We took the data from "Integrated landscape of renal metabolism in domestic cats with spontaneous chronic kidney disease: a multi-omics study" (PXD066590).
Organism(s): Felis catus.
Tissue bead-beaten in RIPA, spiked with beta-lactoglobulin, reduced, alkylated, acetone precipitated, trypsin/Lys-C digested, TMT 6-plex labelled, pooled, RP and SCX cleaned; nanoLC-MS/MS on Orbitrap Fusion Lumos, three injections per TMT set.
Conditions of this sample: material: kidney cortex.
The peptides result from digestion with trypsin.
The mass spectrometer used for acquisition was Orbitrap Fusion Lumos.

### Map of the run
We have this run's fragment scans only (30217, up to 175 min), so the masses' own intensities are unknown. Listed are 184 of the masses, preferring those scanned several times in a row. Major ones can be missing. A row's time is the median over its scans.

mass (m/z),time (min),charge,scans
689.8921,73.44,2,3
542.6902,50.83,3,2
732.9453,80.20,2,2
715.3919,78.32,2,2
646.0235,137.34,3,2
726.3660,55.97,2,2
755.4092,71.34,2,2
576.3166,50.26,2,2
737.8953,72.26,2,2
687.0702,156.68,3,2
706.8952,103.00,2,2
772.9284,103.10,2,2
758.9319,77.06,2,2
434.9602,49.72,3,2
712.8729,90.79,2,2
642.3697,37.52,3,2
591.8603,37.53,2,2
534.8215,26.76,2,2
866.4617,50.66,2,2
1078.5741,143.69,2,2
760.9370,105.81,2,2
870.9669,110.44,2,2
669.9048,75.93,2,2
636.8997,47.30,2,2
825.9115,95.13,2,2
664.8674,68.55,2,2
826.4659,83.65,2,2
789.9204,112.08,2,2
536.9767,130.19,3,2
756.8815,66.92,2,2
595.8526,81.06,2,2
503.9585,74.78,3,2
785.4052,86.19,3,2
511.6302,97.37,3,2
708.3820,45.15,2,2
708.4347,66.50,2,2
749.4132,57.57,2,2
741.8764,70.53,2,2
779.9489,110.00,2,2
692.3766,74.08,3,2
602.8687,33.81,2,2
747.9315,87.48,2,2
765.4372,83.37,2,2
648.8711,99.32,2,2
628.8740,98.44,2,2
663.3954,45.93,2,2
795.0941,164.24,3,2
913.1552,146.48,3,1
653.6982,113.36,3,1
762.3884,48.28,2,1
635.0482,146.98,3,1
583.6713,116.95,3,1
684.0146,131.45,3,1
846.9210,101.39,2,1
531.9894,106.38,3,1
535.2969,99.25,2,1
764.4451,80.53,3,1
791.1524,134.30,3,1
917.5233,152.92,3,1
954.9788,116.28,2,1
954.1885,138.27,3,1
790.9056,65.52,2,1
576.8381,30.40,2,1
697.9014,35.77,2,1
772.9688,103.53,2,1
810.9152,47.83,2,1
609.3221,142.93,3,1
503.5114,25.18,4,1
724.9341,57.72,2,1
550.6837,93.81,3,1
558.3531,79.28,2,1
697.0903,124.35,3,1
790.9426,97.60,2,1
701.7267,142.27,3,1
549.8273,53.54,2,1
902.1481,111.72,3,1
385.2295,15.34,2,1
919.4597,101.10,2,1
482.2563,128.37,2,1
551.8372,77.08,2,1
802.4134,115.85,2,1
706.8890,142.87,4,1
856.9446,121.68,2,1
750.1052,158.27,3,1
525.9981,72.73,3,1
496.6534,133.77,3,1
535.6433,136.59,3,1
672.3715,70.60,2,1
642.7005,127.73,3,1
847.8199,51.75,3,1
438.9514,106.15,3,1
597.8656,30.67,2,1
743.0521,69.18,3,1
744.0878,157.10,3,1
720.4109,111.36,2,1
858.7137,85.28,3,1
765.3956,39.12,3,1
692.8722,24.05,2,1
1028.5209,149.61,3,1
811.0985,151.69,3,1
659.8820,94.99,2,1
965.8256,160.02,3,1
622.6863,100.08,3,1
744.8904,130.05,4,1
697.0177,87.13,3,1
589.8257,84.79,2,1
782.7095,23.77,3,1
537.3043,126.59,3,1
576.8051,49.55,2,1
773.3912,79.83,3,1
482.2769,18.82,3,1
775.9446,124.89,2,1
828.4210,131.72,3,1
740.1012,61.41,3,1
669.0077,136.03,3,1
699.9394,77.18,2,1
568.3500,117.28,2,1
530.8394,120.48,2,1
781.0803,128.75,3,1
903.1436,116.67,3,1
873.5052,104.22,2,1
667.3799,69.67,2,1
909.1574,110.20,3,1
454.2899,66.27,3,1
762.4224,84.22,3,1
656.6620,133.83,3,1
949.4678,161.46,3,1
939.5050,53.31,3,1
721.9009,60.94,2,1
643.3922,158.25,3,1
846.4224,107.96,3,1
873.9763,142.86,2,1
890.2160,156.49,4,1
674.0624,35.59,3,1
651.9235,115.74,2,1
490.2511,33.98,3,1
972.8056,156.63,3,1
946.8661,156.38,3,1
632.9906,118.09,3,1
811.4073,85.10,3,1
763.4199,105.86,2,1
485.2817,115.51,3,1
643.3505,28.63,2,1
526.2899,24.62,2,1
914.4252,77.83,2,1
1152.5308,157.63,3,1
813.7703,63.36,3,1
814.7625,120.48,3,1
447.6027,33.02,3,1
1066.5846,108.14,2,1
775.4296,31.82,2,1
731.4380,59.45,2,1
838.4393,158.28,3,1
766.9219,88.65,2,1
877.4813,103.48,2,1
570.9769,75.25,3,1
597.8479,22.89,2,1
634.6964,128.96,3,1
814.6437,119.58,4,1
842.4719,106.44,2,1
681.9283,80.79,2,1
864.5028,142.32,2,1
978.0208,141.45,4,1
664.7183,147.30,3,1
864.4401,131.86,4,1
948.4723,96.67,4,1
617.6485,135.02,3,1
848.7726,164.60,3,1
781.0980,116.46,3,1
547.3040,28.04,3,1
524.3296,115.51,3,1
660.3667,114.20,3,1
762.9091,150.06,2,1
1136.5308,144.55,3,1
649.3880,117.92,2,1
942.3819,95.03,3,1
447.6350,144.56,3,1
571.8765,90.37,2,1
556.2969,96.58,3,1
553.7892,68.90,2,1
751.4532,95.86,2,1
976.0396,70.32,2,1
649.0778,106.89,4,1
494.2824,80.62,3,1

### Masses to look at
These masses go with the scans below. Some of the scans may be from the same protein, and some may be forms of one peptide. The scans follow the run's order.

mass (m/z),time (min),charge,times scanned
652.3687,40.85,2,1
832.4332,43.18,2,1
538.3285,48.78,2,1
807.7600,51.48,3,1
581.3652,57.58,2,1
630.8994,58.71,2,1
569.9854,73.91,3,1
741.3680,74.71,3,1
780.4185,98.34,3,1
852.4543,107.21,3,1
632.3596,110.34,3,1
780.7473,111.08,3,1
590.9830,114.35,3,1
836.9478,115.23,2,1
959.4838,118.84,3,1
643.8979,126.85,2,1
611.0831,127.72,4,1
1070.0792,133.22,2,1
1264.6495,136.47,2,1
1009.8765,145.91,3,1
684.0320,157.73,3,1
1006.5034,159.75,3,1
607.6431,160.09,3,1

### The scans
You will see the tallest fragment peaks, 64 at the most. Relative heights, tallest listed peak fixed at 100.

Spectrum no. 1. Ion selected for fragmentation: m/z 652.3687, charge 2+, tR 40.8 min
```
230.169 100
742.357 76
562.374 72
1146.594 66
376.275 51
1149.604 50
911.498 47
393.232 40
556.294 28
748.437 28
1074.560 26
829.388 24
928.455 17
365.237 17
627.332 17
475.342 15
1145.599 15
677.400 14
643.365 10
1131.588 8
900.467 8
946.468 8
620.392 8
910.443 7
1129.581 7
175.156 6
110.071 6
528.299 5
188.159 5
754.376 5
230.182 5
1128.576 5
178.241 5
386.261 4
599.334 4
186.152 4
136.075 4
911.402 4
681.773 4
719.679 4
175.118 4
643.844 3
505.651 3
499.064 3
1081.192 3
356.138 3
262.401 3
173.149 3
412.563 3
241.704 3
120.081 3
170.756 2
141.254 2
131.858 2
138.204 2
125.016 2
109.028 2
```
Top hit: [TMT6plex]-YYSDIGK[TMT6plex]
Assignment confidence: tentative
Assignments:
- 376.275: y1
- 748.437: y5
- 911.498: y6
- 393.232: b1
- 556.294: b2
- 928.455: b6
- 910.443: b6-H2O
- 365.237: a1
- 528.299: a2
- 900.467: a6
- 643.365: precursor-H2O^2
- 136.075: Imm-Y
- 230.169: whole tag

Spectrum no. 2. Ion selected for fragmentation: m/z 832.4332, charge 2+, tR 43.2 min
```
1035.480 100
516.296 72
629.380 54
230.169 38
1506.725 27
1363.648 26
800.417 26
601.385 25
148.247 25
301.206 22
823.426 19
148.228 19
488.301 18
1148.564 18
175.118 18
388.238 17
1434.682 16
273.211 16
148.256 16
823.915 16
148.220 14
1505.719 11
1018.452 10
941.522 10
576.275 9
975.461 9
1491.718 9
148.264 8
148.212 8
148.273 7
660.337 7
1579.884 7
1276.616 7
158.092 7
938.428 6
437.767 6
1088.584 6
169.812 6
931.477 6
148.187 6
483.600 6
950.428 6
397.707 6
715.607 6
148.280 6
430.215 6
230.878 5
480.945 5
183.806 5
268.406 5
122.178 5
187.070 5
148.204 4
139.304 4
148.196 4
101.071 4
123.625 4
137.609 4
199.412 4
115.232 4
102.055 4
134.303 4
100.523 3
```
Top hit: [TMT6plex]-ASQIPSQFSQGER
Assignment confidence: confident
Assignments:
- 175.118: y1
- 576.275: y5
- 938.428: y8
- 1035.480: y9
- 1148.564: y10
- 1276.616: y11
- 1363.648: y12
- 301.206: b1
- 388.238: b2
- 516.296: b3
- 629.380: b4
- 941.522: b7
- 1088.584: b8
- 158.092: y1-NH3
- 1018.452: y9-NH3
- 273.211: a1
- 488.301: a3
- 601.385: a4
- 823.426: precursor-H2O^2
- 823.915: precursor-NH3^2
- 187.070: internal GE
- 101.071: Imm-Q
- 102.055: Imm-E
- 230.169: whole tag

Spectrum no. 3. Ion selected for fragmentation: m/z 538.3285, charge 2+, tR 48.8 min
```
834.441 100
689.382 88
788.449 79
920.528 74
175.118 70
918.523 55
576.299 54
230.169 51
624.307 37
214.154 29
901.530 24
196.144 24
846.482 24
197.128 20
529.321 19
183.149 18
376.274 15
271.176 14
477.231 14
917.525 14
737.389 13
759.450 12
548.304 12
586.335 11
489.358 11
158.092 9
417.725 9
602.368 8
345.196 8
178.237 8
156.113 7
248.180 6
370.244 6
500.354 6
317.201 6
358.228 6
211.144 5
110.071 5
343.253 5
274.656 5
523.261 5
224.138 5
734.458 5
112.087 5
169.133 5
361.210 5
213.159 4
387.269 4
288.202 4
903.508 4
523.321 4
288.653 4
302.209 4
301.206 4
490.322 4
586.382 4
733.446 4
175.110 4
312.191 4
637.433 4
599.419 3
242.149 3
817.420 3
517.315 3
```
Top hit: [TMT6plex]-SC[Carbamidomethyl]VIVIR
Assignment confidence: leaning
Other possibilities: [TMT6plex]-SC[Carbamidomethyl]VIVLR, doubtful
Mass alone cannot separate the I and L versions.
Assignments (first sequence):
- 175.118: y1
- 288.202: y2
- 387.269: y3
- 500.354: y4
- 599.419: y5
- 759.450: y6
- 317.201: b1
- 477.231: b2
- 576.299: b3
- 689.382: b4
- 788.449: b5
- 901.530: b6
- 158.092: y1-NH3
- 271.176: y2-NH3
- 370.244: y3-NH3
- 548.304: a3
- 529.321: precursor-H2O^2
- 112.087: Imm-R-NH3
- 230.169: whole tag

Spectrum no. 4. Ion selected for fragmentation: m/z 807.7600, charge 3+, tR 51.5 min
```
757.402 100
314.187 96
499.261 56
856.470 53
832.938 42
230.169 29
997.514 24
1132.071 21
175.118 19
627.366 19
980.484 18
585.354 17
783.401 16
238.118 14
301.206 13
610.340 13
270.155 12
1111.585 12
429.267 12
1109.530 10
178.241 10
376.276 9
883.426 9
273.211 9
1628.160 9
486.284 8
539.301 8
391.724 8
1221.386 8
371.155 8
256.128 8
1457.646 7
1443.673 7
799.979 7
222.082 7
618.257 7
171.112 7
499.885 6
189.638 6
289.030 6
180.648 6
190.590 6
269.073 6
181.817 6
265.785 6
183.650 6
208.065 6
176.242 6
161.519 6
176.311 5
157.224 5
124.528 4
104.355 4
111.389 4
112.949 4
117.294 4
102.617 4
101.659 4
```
Top hit: [TMT6plex]-AQGVGDVPTGLAEPGTDAPQRR
Assignment confidence: fairly confident
Assignments:
- 175.118: y1
- 627.366: y5
- 314.187: y5^2
- 997.514: y9
- 499.261: y9^2
- 783.401: y15^2
- 832.938: y16^2
- 301.206: b1
- 429.267: b2
- 486.284: b3
- 585.354: b4
- 757.402: b6
- 856.470: b7
- 1111.585: b10
- 539.301: y4-NH3
- 270.155: y4-NH3^2
- 610.340: y5-NH3
- 980.484: y9-NH3
- 1109.530: y10-NH3
- 273.211: a1
- 171.112: internal GL
- 238.118: internal PTG-H2O
- 256.128: internal PTG
- 371.155: internal PGTD
- 230.169: whole tag

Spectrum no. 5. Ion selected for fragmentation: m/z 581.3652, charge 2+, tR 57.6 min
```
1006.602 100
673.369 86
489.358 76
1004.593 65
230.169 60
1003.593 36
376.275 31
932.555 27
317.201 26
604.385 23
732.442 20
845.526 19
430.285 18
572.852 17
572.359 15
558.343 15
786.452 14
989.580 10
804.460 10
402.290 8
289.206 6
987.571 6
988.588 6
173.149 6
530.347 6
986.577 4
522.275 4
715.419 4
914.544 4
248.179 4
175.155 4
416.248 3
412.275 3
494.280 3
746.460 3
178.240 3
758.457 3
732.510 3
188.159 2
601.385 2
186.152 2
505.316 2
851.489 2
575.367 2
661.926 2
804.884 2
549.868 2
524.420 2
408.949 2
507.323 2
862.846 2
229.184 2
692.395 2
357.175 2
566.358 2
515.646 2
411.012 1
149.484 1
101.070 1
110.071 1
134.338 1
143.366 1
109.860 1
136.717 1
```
Top hit: [TMT6plex]-SIGAVEK[TMT6plex]
Assignment confidence: tentative
Assignments:
- 376.275: y1
- 505.316: y2
- 604.385: y3
- 732.442: y5
- 845.526: y6
- 317.201: b1
- 430.285: b2
- 558.343: b4
- 786.452: b6
- 715.419: y5-NH3
- 412.275: b2-H2O
- 289.206: a1
- 402.290: a2
- 530.347: a4
- 758.457: a6
- 572.359: precursor-H2O^2
- 572.852: precursor-NH3^2
- 357.175: internal GAVE
- 230.169: whole tag

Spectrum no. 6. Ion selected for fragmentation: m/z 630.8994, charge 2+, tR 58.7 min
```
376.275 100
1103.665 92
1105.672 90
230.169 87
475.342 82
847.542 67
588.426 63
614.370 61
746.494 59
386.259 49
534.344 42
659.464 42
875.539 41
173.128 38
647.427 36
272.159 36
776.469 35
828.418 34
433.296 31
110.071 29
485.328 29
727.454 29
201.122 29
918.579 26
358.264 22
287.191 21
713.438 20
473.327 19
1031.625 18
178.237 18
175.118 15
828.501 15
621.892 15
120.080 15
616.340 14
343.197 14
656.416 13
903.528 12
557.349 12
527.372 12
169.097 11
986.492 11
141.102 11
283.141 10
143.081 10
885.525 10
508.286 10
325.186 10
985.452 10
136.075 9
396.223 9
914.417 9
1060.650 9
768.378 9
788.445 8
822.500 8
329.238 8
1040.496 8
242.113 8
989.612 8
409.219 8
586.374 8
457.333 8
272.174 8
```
Top hit: [TMT6plex]-GVVEITGK[TMT6plex]
Assignment confidence: confident
Assignments:
- 376.275: y1
- 433.296: y2
- 534.344: y3
- 647.427: y4
- 776.469: y5
- 875.539: y6
- 287.191: b1
- 386.259: b2
- 485.328: b3
- 614.370: b4
- 727.454: b5
- 828.501: b6
- 885.525: b7
- 358.264: a2
- 457.333: a3
- 586.374: a4
- 621.892: precursor-H2O^2
- 272.159: internal ITG
- 230.169: whole tag

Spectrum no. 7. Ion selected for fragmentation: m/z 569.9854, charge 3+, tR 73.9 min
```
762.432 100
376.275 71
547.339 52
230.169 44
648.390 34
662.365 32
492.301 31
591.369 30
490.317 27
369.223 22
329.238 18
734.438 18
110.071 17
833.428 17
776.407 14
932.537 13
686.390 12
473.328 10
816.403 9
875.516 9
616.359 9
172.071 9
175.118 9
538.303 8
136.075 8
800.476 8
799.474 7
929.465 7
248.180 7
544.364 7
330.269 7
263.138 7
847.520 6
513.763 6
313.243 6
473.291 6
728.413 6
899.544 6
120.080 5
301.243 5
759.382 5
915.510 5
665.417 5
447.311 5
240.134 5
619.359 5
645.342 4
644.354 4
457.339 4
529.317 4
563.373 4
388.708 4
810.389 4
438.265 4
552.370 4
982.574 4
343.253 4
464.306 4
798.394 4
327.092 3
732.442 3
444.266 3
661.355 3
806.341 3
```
Top hit: [TMT6plex]-VYVGNLGNN[Deamidated]GNK[TMT6plex]
Assignment confidence: confident
Assignments:
- 376.275: y1
- 490.317: y2
- 547.339: y3
- 662.365: y4
- 776.407: y5
- 388.708: y5^2
- 833.428: y6
- 329.238: b1
- 492.301: b2
- 591.369: b3
- 648.390: b4
- 762.432: b5
- 875.516: b6
- 932.537: b7
- 473.291: y2-NH3
- 644.354: y4-H2O
- 645.342: y4-NH3
- 759.382: y5-NH3
- 816.403: y6-NH3
- 915.510: b7-NH3
- 301.243: a1
- 464.306: a2
- 563.373: a3
- 734.438: a5
- 847.520: a6
- 172.071: internal GN
- 263.138: internal YV
- 136.075: Imm-Y
- 230.169: whole tag

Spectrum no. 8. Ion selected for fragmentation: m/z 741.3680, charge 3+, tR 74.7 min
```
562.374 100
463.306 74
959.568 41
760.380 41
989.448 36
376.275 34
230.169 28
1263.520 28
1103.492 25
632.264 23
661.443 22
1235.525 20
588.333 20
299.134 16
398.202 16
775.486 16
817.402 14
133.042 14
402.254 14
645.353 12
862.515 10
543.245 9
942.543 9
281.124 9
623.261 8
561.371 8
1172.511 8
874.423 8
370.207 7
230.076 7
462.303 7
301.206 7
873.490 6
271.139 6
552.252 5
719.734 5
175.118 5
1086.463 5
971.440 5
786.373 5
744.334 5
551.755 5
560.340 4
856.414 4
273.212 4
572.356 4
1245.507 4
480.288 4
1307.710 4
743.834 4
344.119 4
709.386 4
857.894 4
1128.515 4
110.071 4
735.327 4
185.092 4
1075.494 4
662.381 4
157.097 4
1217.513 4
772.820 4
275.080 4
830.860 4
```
Top hit: [TMT6plex]-ATWGDGGDNC[Carbamidomethyl]PSNVVSK[TMT6plex]
Assignment confidence: confident
Assignments:
- 376.275: y1
- 463.306: y2
- 562.374: y3
- 661.443: y4
- 775.486: y5
- 862.515: y6
- 959.568: y7
- 480.288: y7^2
- 301.206: b1
- 402.254: b2
- 588.333: b3
- 645.353: b4
- 760.380: b5
- 817.402: b6
- 874.423: b7
- 989.448: b8
- 1103.492: b9
- 1263.520: b10
- 942.543: y7-NH3
- 856.414: b7-H2O
- 971.440: b8-H2O
- 1086.463: b9-NH3
- 1245.507: b10-H2O
- 273.212: a1
- 560.340: a3
- 1075.494: a9
- 1235.525: a10
- 157.097: internal PS-CO
- 185.092: internal PS
- 230.076: internal DN
- 275.080: internal NC[Carbamidomethyl]
- 281.124: internal PSN-H2O
- 299.134: internal PSN
- 344.119: internal GGDN
- 398.202: internal PSNV
- 133.042: Imm-C(cam)
- 230.169: whole tag

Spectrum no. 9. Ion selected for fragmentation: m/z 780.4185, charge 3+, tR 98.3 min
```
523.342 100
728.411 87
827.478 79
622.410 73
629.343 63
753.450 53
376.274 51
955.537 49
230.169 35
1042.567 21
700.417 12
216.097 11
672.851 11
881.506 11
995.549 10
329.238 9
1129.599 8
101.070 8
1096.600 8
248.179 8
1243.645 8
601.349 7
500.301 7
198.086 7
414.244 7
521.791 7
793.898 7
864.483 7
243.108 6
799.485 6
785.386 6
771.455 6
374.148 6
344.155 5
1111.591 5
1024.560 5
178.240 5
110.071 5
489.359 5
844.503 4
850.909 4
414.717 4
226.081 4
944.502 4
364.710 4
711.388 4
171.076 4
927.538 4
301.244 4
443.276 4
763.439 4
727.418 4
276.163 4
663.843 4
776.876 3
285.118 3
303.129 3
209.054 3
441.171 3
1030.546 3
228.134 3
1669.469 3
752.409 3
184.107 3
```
Top hit: [TMT6plex]-VNGEVVQSSNTNQMVFK[TMT6plex]
Assignment confidence: confident
Assignments:
- 376.274: y1
- 523.342: y2
- 622.410: y3
- 753.450: y4
- 881.506: y5
- 995.549: y6
- 1096.600: y7
- 329.238: b1
- 443.276: b2
- 500.301: b3
- 629.343: b4
- 728.411: b5
- 827.478: b6
- 955.537: b7
- 1042.567: b8
- 1129.599: b9
- 1243.645: b10
- 864.483: y5-NH3
- 711.388: b5-NH3
- 1024.560: b8-H2O
- 1111.591: b9-H2O
- 301.244: a1
- 601.349: a4
- 700.417: a5
- 799.485: a6
- 927.538: a7
- 198.086: internal QS-H2O
- 216.097: internal QS
- 228.134: internal VQ
- 243.108: internal NQ
- 285.118: internal QSS-H2O
- 303.129: internal QSS
- 344.155: internal TNQ
- 374.148: internal NQM
- 101.070: Imm-Q
- 230.169: whole tag

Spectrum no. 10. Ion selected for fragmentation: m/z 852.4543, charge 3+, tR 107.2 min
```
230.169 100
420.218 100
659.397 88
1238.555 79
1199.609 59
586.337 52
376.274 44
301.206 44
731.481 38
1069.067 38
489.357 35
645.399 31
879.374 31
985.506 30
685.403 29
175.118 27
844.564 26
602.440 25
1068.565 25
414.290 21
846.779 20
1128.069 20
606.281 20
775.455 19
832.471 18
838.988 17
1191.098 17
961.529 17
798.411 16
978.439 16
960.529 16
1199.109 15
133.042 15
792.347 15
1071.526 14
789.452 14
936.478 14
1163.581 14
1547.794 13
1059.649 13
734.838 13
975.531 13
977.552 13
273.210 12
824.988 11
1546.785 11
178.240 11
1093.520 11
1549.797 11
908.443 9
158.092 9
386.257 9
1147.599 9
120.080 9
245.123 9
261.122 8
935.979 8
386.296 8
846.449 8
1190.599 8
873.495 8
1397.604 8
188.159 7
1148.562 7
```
Top hit: [TMT6plex]-AIGDVFQK[TMT6plex]PYVSGEADSASR
Assignment confidence: confident
Assignments:
- 175.118: y1
- 420.218: y4
- 606.281: y6
- 792.347: y8
- 879.374: y9
- 978.439: y10
- 1238.555: y12
- 798.411: y13^2
- 935.979: y15^2
- 985.506: y16^2
- 1071.526: y18^2
- 1128.069: y19^2
- 301.206: b1
- 414.290: b2
- 586.337: b4
- 685.403: b5
- 832.471: b6
- 960.529: b7
- 659.397: b8^2
- 789.452: b10^2
- 838.988: b11^2
- 975.531: b14^2
- 1068.565: b16^2
- 1147.599: b18^2
- 158.092: y1-NH3
- 245.123: y2-NH3
- 873.495: b12-H2O^2
- 273.210: a1
- 386.296: a2
- 846.449: precursor-H2O^3
- 846.779: precursor-NH3^3
- 261.122: internal PY
- 120.080: Imm-F
- 230.169: whole tag
- 936.478: y15^2+i
- 961.529: b7+i
- 1069.067: b16^2+i

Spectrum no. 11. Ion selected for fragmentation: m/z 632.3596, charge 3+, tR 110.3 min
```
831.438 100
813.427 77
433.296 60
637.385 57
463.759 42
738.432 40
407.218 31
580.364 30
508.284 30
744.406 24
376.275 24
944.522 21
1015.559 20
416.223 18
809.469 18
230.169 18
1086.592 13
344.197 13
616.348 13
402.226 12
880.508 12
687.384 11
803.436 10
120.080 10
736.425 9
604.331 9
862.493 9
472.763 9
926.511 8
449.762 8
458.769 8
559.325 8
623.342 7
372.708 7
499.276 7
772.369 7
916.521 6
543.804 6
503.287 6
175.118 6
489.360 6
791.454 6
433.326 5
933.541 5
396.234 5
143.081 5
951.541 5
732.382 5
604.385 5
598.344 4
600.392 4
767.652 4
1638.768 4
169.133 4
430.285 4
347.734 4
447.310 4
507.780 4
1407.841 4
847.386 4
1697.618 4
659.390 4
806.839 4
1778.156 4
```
Top hit: [TMT6plex]-TVEGAGSIAAATGFGK[TMT6plex]
Assignment confidence: confident
Assignments:
- 376.275: y1
- 433.296: y2
- 580.364: y3
- 637.385: y4
- 738.432: y5
- 809.469: y6
- 880.508: y7
- 951.541: y8
- 430.285: b2
- 559.325: b3
- 616.348: b4
- 687.384: b5
- 744.406: b6
- 831.438: b7
- 944.522: b8
- 1015.559: b9
- 1086.592: b10
- 791.454: y6-H2O
- 396.234: y6-H2O^2
- 862.493: y7-H2O
- 933.541: y8-H2O
- 598.344: b4-H2O
- 813.427: b7-H2O
- 926.511: b8-H2O
- 659.390: a5
- 916.521: a8
- 143.081: internal AA
- 120.080: Imm-F
- 230.169: whole tag

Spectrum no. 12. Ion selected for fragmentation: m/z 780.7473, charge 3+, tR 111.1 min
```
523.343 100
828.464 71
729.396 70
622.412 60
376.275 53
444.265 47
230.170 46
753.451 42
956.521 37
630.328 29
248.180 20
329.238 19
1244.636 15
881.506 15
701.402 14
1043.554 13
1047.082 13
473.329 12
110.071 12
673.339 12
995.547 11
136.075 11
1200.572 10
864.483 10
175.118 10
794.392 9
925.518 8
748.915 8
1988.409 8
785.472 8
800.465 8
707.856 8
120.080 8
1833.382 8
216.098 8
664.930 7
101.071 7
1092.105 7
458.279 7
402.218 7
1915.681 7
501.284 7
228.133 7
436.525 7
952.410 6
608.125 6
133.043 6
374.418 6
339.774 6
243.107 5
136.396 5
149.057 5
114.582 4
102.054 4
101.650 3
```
Against scan 9, this peptide measures about 0.99 Da heavier. The peaks in common include scan 9's b1, y1, y2, y3, y4, y5 and y6. Shifted by that mass: scan 9's b2 to 444.265, b3 to 501.284, b4 to 630.328, b5 to 729.396, b6 to 828.464.
Top hit: [TMT6plex]-VN[Deamidated]GEVVQSSNTNQMVFK[TMT6plex]
Assignment confidence: confident
Assignments:
- 376.275: y1
- 523.343: y2
- 622.412: y3
- 753.451: y4
- 881.506: y5
- 995.547: y6
- 329.238: b1
- 444.265: b2
- 501.284: b3
- 630.328: b4
- 729.396: b5
- 828.464: b6
- 956.521: b7
- 1043.554: b8
- 1244.636: b10
- 864.483: y5-NH3
- 701.402: a5
- 800.465: a6
- 216.098: internal QS
- 228.133: internal VQ
- 243.107: internal NQ
- 101.071: Imm-Q
- 102.054: Imm-E
- 120.080: Imm-F
- 230.170: whole tag

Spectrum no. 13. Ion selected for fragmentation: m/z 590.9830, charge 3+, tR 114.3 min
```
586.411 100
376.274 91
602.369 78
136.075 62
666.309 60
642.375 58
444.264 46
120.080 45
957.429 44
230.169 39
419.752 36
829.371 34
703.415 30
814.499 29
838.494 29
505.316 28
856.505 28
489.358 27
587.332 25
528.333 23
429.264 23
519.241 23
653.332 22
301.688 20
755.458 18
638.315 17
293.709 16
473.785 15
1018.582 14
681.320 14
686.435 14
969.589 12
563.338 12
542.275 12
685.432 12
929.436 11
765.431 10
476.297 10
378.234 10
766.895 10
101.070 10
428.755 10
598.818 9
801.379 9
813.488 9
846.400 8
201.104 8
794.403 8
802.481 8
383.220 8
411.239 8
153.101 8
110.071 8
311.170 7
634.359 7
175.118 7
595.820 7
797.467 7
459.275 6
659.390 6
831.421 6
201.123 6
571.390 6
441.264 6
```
Top hit: [TMT6plex]-EC[Carbamidomethyl]FYQPMPLK[TMT6plex]
Assignment confidence: confident
Assignments:
- 376.274: y1
- 489.358: y2
- 586.411: y3
- 293.709: y3^2
- 814.499: y5
- 519.241: b2
- 666.309: b3
- 829.371: b4
- 957.429: b5
- 638.315: a3
- 801.379: a4
- 929.436: a5
- 101.070: Imm-Q
- 120.080: Imm-F
- 136.075: Imm-Y
- 230.169: whole tag

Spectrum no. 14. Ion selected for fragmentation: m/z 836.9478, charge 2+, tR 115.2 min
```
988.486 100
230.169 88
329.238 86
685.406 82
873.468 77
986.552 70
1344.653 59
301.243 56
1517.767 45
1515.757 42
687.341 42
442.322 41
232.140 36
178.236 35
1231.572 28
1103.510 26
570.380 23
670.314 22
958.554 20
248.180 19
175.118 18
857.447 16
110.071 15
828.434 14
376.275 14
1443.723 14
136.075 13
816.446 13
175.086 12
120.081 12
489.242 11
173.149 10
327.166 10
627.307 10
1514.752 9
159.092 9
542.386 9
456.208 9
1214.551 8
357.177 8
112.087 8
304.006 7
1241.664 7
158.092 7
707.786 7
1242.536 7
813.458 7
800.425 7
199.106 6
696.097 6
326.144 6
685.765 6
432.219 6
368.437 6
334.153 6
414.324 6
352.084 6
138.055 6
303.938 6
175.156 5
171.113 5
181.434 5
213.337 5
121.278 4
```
Top hit: [TMT6plex]-VLQDMGLPTGAEGR
Assignment confidence: confident
Assignments:
- 175.118: y1
- 232.140: y2
- 432.219: y4
- 489.242: y5
- 687.341: y7
- 800.425: y8
- 857.447: y9
- 988.486: y10
- 1103.510: y11
- 1231.572: y12
- 1344.653: y13
- 329.238: b1
- 442.322: b2
- 570.380: b3
- 685.406: b4
- 816.446: b5
- 873.468: b6
- 986.552: b7
- 1241.664: b10
- 158.092: y1-NH3
- 670.314: y7-NH3
- 1214.551: y12-NH3
- 301.243: a1
- 414.324: a2
- 542.386: a3
- 958.554: a7
- 828.434: precursor-NH3^2
- 171.113: internal GL
- 199.106: internal PT
- 327.166: internal PTGA
- 357.177: internal LQD
- 456.208: internal PTGAE
- 112.087: Imm-R-NH3
- 230.169: whole tag

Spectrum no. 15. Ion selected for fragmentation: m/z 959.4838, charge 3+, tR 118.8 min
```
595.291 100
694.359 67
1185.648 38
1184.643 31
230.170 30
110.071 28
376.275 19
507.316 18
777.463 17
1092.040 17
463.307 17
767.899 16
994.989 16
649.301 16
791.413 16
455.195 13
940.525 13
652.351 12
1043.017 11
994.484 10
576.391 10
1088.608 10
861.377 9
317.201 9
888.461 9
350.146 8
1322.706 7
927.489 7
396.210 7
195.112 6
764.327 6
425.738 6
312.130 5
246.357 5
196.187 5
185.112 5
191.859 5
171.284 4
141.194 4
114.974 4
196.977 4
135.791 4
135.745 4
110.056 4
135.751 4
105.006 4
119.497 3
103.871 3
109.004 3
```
Top hit: unknown
Seems to contain ions of: [TMT6plex]-SYDVPPPPMEPDHPFYSNISK[TMT6plex], 3+, precursor 959.15. Ions: y1 376.275, y2 463.307, y3 576.391, b3 595.291, b4 694.359, y5 777.463, b5 791.413, b6 888.461, y6 940.525

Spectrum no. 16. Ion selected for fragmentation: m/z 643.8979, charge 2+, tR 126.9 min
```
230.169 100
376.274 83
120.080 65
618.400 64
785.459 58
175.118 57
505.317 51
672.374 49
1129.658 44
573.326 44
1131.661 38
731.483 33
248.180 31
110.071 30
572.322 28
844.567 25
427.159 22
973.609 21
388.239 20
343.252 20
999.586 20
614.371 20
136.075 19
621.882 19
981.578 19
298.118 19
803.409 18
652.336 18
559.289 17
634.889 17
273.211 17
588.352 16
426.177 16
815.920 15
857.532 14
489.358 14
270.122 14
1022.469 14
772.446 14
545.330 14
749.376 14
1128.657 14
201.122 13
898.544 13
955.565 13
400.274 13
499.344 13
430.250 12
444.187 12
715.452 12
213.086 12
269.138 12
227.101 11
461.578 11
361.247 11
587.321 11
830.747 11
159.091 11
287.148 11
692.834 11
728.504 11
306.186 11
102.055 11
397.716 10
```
Top hit: [TMT6plex]-AEELLLTIR
Assignment confidence: confident
Assignments:
- 175.118: y1
- 728.504: y6
- 857.532: y7
- 430.250: b2
- 559.289: b3
- 672.374: b4
- 785.459: b5
- 898.544: b6
- 999.586: b7
- 981.578: b7-H2O
- 273.211: a1
- 634.889: precursor-H2O^2
- 102.055: Imm-E
- 230.169: whole tag

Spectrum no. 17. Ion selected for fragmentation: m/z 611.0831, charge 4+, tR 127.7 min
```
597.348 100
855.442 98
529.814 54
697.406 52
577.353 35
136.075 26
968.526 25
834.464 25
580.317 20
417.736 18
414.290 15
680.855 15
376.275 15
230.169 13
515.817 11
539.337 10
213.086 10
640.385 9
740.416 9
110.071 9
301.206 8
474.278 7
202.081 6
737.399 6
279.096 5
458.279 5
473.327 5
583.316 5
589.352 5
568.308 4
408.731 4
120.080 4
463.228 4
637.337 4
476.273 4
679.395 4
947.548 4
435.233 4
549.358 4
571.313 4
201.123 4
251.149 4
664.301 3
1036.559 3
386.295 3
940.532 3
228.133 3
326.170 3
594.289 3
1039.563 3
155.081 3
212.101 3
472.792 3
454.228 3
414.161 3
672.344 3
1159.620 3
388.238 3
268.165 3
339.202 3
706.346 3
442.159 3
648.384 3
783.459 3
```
Top hit: [TMT6plex]-ALYYDLISNPDIHGTYK[TMT6plex]
Assignment confidence: confident
Assignments:
- 376.275: y1
- 539.337: y2
- 640.385: y3
- 697.406: y4
- 834.464: y5
- 417.736: y5^2
- 947.548: y6
- 474.278: y6^2
- 1159.620: y8
- 580.317: y8^2
- 637.337: y9^2
- 680.855: y10^2
- 737.399: y11^2
- 301.206: b1
- 414.290: b2
- 577.353: b3
- 740.416: b4
- 855.442: b5
- 968.526: b6
- 679.395: y4-H2O
- 408.731: y5-H2O^2
- 571.313: y8-H2O^2
- 672.344: y10-NH3^2
- 386.295: a2
- 549.358: a3
- 940.532: a6
- 201.123: internal IS
- 202.081: internal SN
- 212.101: internal NP
- 213.086: internal PD
- 251.149: internal IH
- 279.096: internal YD
- 326.170: internal PDI
- 414.161: internal SNPD
- 442.159: internal YYD
- 463.228: internal PDIH
- 110.071: Imm-H
- 136.075: Imm-Y
- 230.169: whole tag

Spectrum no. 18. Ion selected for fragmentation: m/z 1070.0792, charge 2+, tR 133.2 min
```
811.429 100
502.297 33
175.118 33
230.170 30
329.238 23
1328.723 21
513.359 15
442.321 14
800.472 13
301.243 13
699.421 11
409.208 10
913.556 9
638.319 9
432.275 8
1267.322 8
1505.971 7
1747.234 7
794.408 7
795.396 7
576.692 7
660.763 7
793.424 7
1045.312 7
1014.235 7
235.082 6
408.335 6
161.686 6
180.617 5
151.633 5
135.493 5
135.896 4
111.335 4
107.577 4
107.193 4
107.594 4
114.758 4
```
Top hit: [TMT6plex]-VLAGETLSVNDPPDVLDR
Assignment confidence: confident
Assignments:
- 175.118: y1
- 502.297: y4
- 811.429: y7
- 329.238: b1
- 442.321: b2
- 513.359: b3
- 699.421: b5
- 800.472: b6
- 913.556: b7
- 1328.723: b11
- 793.424: y7-H2O
- 794.408: y7-NH3
- 301.243: a1
- 409.208: internal PPDV
- 230.170: whole tag

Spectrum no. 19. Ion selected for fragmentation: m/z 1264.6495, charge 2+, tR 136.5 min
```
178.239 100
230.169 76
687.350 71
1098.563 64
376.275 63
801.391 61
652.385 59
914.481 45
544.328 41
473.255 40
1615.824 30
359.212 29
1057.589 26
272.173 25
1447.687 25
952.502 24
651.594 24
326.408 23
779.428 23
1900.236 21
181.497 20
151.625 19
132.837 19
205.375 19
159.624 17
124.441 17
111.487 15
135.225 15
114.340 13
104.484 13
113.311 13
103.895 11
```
Top hit: [TMT6plex]-ENVDNLQSSLTPYADEFK[TMT6plex]
Assignment confidence: fairly confident
Assignments:
- 376.275: y1
- 652.385: y3
- 1098.563: y7
- 359.212: b1
- 473.255: b2
- 687.350: b4
- 801.391: b5
- 914.481: b6
- 544.328: a3
- 230.169: whole tag

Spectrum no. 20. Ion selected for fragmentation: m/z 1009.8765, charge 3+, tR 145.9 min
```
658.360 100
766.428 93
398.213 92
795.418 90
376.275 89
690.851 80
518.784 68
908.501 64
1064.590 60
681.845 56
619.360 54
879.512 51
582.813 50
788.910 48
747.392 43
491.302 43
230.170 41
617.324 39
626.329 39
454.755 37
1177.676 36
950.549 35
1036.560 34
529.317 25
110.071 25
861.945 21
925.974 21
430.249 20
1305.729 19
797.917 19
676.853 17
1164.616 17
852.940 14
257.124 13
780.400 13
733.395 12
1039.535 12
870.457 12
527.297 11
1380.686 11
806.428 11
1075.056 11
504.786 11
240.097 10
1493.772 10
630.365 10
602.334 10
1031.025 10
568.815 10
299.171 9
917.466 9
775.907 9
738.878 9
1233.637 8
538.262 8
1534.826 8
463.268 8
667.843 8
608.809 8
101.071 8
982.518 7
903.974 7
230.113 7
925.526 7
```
Top hit: [TMT6plex]-EAVEHLQQSELTQQLNALFQDK[TMT6plex]
Assignment confidence: confident
Assignments:
- 376.275: y1
- 491.302: y2
- 619.360: y3
- 766.428: y4
- 879.512: y5
- 950.549: y6
- 1064.590: y7
- 1177.676: y8
- 1305.729: y9
- 430.249: b2
- 529.317: b3
- 658.360: b4
- 795.418: b5
- 398.213: b5^2
- 908.501: b6
- 454.755: b6^2
- 1036.560: b7
- 518.784: b7^2
- 1164.616: b8
- 582.813: b8^2
- 626.329: b9^2
- 1380.686: b10
- 690.851: b10^2
- 1493.772: b11
- 747.392: b11^2
- 797.917: b12^2
- 861.945: b13^2
- 925.974: b14^2
- 982.518: b15^2
- 1039.535: b16^2
- 1075.056: b17^2
- 602.334: y3-NH3
- 1233.637: b9-H2O
- 617.324: b9-H2O^2
- 681.845: b10-H2O^2
- 738.878: b11-NH3^2
- 788.910: b12-H2O^2
- 852.940: b13-H2O^2
- 917.466: b14-NH3^2
- 1031.025: b16-NH3^2
- 630.365: a4
- 230.113: internal TQ
- 257.124: internal QQ
- 299.171: internal LNA
- 101.071: Imm-Q
- 110.071: Imm-H
- 230.170: whole tag

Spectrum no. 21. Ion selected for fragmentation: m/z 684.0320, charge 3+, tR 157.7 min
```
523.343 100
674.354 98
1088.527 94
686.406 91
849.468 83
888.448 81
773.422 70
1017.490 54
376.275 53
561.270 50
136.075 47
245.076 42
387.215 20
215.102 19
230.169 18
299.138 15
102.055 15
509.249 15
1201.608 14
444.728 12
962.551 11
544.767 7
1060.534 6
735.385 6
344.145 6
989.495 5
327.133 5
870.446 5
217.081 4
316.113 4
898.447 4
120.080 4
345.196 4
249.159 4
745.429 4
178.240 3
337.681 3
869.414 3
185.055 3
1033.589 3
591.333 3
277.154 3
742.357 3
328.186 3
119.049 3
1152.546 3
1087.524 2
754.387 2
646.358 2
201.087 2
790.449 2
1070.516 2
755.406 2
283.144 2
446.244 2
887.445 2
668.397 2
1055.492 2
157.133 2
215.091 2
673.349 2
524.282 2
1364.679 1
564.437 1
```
Top hit: [TMT6plex]-DTDIVDEAIYYFK[TMT6plex]
Assignment confidence: confident
Assignments:
- 376.275: y1
- 523.343: y2
- 686.406: y3
- 849.468: y4
- 962.551: y5
- 1033.589: y6
- 345.196: b1
- 446.244: b2
- 561.270: b3
- 674.354: b4
- 773.422: b5
- 888.448: b6
- 1017.490: b7
- 1088.527: b8
- 1201.608: b9
- 1364.679: b10
- 668.397: y3-H2O
- 755.406: b5-H2O
- 870.446: b6-H2O
- 1070.516: b8-H2O
- 646.358: a4
- 745.429: a5
- 989.495: a7
- 1060.534: a8
- 201.087: internal EA
- 215.102: internal VD
- 217.081: internal TD
- 245.076: internal DE
- 249.159: internal IY-CO
- 277.154: internal IY
- 299.138: internal YY-CO
- 316.113: internal DEA
- 327.133: internal YY
- 328.186: internal DIV
- 344.145: internal VDE
- 102.055: Imm-E
- 120.080: Imm-F
- 136.075: Imm-Y
- 230.169: whole tag

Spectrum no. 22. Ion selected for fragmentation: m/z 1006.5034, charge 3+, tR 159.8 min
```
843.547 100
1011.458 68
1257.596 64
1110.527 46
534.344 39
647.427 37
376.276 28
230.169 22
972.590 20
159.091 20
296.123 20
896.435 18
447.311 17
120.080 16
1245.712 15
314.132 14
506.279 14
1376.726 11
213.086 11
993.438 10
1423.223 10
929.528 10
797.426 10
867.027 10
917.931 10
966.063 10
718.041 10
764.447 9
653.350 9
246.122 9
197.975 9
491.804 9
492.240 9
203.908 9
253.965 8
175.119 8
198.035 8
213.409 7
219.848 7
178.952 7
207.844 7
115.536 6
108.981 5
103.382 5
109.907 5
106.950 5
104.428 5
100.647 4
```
Top hit: [TMT6plex]-EFFQDDVFPDTAMSWEPVLSAK[TMT6plex]
Assignment confidence: confident
Assignments:
- 376.276: y1
- 447.311: y2
- 534.344: y3
- 647.427: y4
- 843.547: y6
- 972.590: y7
- 1245.712: y9
- 506.279: b2
- 653.350: b3
- 896.435: b5
- 1011.458: b6
- 1110.527: b7
- 1257.596: b8
- 213.086: internal PD
- 296.123: internal PDT-H2O
- 314.132: internal PDT
- 120.080: Imm-F
- 159.091: Imm-W
- 230.169: whole tag

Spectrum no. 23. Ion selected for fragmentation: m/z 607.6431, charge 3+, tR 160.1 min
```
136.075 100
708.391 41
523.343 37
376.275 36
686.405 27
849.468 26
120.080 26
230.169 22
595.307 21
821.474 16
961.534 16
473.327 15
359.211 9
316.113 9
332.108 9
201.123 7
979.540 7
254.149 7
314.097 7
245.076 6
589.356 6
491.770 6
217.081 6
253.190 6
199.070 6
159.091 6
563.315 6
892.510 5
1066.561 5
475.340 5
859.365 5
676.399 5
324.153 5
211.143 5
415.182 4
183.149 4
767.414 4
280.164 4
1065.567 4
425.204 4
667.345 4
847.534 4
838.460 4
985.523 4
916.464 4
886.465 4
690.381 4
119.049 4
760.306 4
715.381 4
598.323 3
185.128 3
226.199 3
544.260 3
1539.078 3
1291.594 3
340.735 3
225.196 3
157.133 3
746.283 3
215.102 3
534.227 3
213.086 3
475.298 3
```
Against scan 21, the neutral mass is about 229.17 Da lighter. Shared peaks include that scan's y1, y2, y3 and y4. Shifted by that mass: scan 21's b2 to 217.081, b3 to 332.108, b5 to 544.260, b8 to 859.365.
Top hit: DTDIVDEAIYYFK[TMT6plex]
Assignment confidence: confident
Assignments:
- 376.275: y1
- 523.343: y2
- 686.405: y3
- 849.468: y4
- 217.081: b2
- 332.108: b3
- 544.260: b5
- 859.365: b8
- 199.070: b2-H2O
- 314.097: b3-H2O
- 157.133: internal AI-CO
- 185.128: internal AI
- 215.102: internal VD
- 245.076: internal DE
- 316.113: internal DEA
- 415.182: internal VDEA
- 120.080: Imm-F
- 136.075: Imm-Y
- 230.169: whole tag

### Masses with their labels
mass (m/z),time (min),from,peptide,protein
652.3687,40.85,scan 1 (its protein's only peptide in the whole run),[TMT6plex]-YYSDIGK[TMT6plex] (uncertain),"PLXNA4, if the peptide is right (rests on one peptide)"
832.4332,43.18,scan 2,[TMT6plex]-ASQIPSQFSQGER,PM20D1
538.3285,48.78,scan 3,[TMT6plex]-SC[Carbamidomethyl]VIVIR (I or L uncertain),ILF3
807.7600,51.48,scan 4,[TMT6plex]-AQGVGDVPTGLAEPGTDAPQRR,PPM1F
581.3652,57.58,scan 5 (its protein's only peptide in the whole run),[TMT6plex]-SIGAVEK[TMT6plex] (uncertain),"CDSN, if the peptide is right (rests on one peptide)"
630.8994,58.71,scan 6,[TMT6plex]-GVVEITGK[TMT6plex],HSPB1
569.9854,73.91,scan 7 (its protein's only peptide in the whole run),[TMT6plex]-VYVGNLGNN[Deamidated]GNK[TMT6plex],SRSF3 (rests on one peptide)
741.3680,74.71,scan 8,[TMT6plex]-ATWGDGGDNC[Carbamidomethyl]PSNVVSK[TMT6plex],SNAP23
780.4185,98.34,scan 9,[TMT6plex]-VNGEVVQSSNTNQMVFK[TMT6plex],FAHD2A
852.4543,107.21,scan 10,[TMT6plex]-AIGDVFQK[TMT6plex]PYVSGEADSASR,PPM1F
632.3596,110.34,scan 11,[TMT6plex]-TVEGAGSIAAATGFGK[TMT6plex],SNCA
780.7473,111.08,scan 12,[TMT6plex]-VN[Deamidated]GEVVQSSNTNQMVFK[TMT6plex],FAHD2A
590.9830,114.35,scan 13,[TMT6plex]-EC[Carbamidomethyl]FYQPMPLK[TMT6plex],TMED5
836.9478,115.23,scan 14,[TMT6plex]-VLQDMGLPTGAEGR,ILF3
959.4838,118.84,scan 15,unknown,-
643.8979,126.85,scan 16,[TMT6plex]-AEELLLTIR,CASP6
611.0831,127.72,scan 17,[TMT6plex]-ALYYDLISNPDIHGTYK[TMT6plex],"SERPINF1 of Bos taurus, a contaminant"
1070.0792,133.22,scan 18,[TMT6plex]-VLAGETLSVNDPPDVLDR,ILF3
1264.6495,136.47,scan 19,[TMT6plex]-ENVDNLQSSLTPYADEFK[TMT6plex],APOA4
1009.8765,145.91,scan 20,[TMT6plex]-EAVEHLQQSELTQQLNALFQDK[TMT6plex],APOA4
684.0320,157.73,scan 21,[TMT6plex]-DTDIVDEAIYYFK[TMT6plex],ARPC3
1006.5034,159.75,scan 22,[TMT6plex]-EFFQDDVFPDTAMSWEPVLSAK[TMT6plex],Coronin (A0ABI7WHQ9)
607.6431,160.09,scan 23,DTDIVDEAIYYFK[TMT6plex],ARPC3

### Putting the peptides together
- Scans 3, 14 and 18: 3 peptides of Interleukin enhancer binding factor 3 (ILF3, A0ABI7Y6I6). These scans cover residues 183-200, 225-231 and 461-474 of its 706 residues.
- Scans 4 and 10: 2 peptides of PPM-type phosphatase domain-containing protein (PPM1F, A0ABI8A8B7). These scans cover residues 327-346 and 424-445 of its 445 residues.
- Scans 19 and 20: 2 peptides of Apolipoprotein A-IV (APOA4, M3W955). These scans cover residues 44-65 and 170-187 of its 382 residues.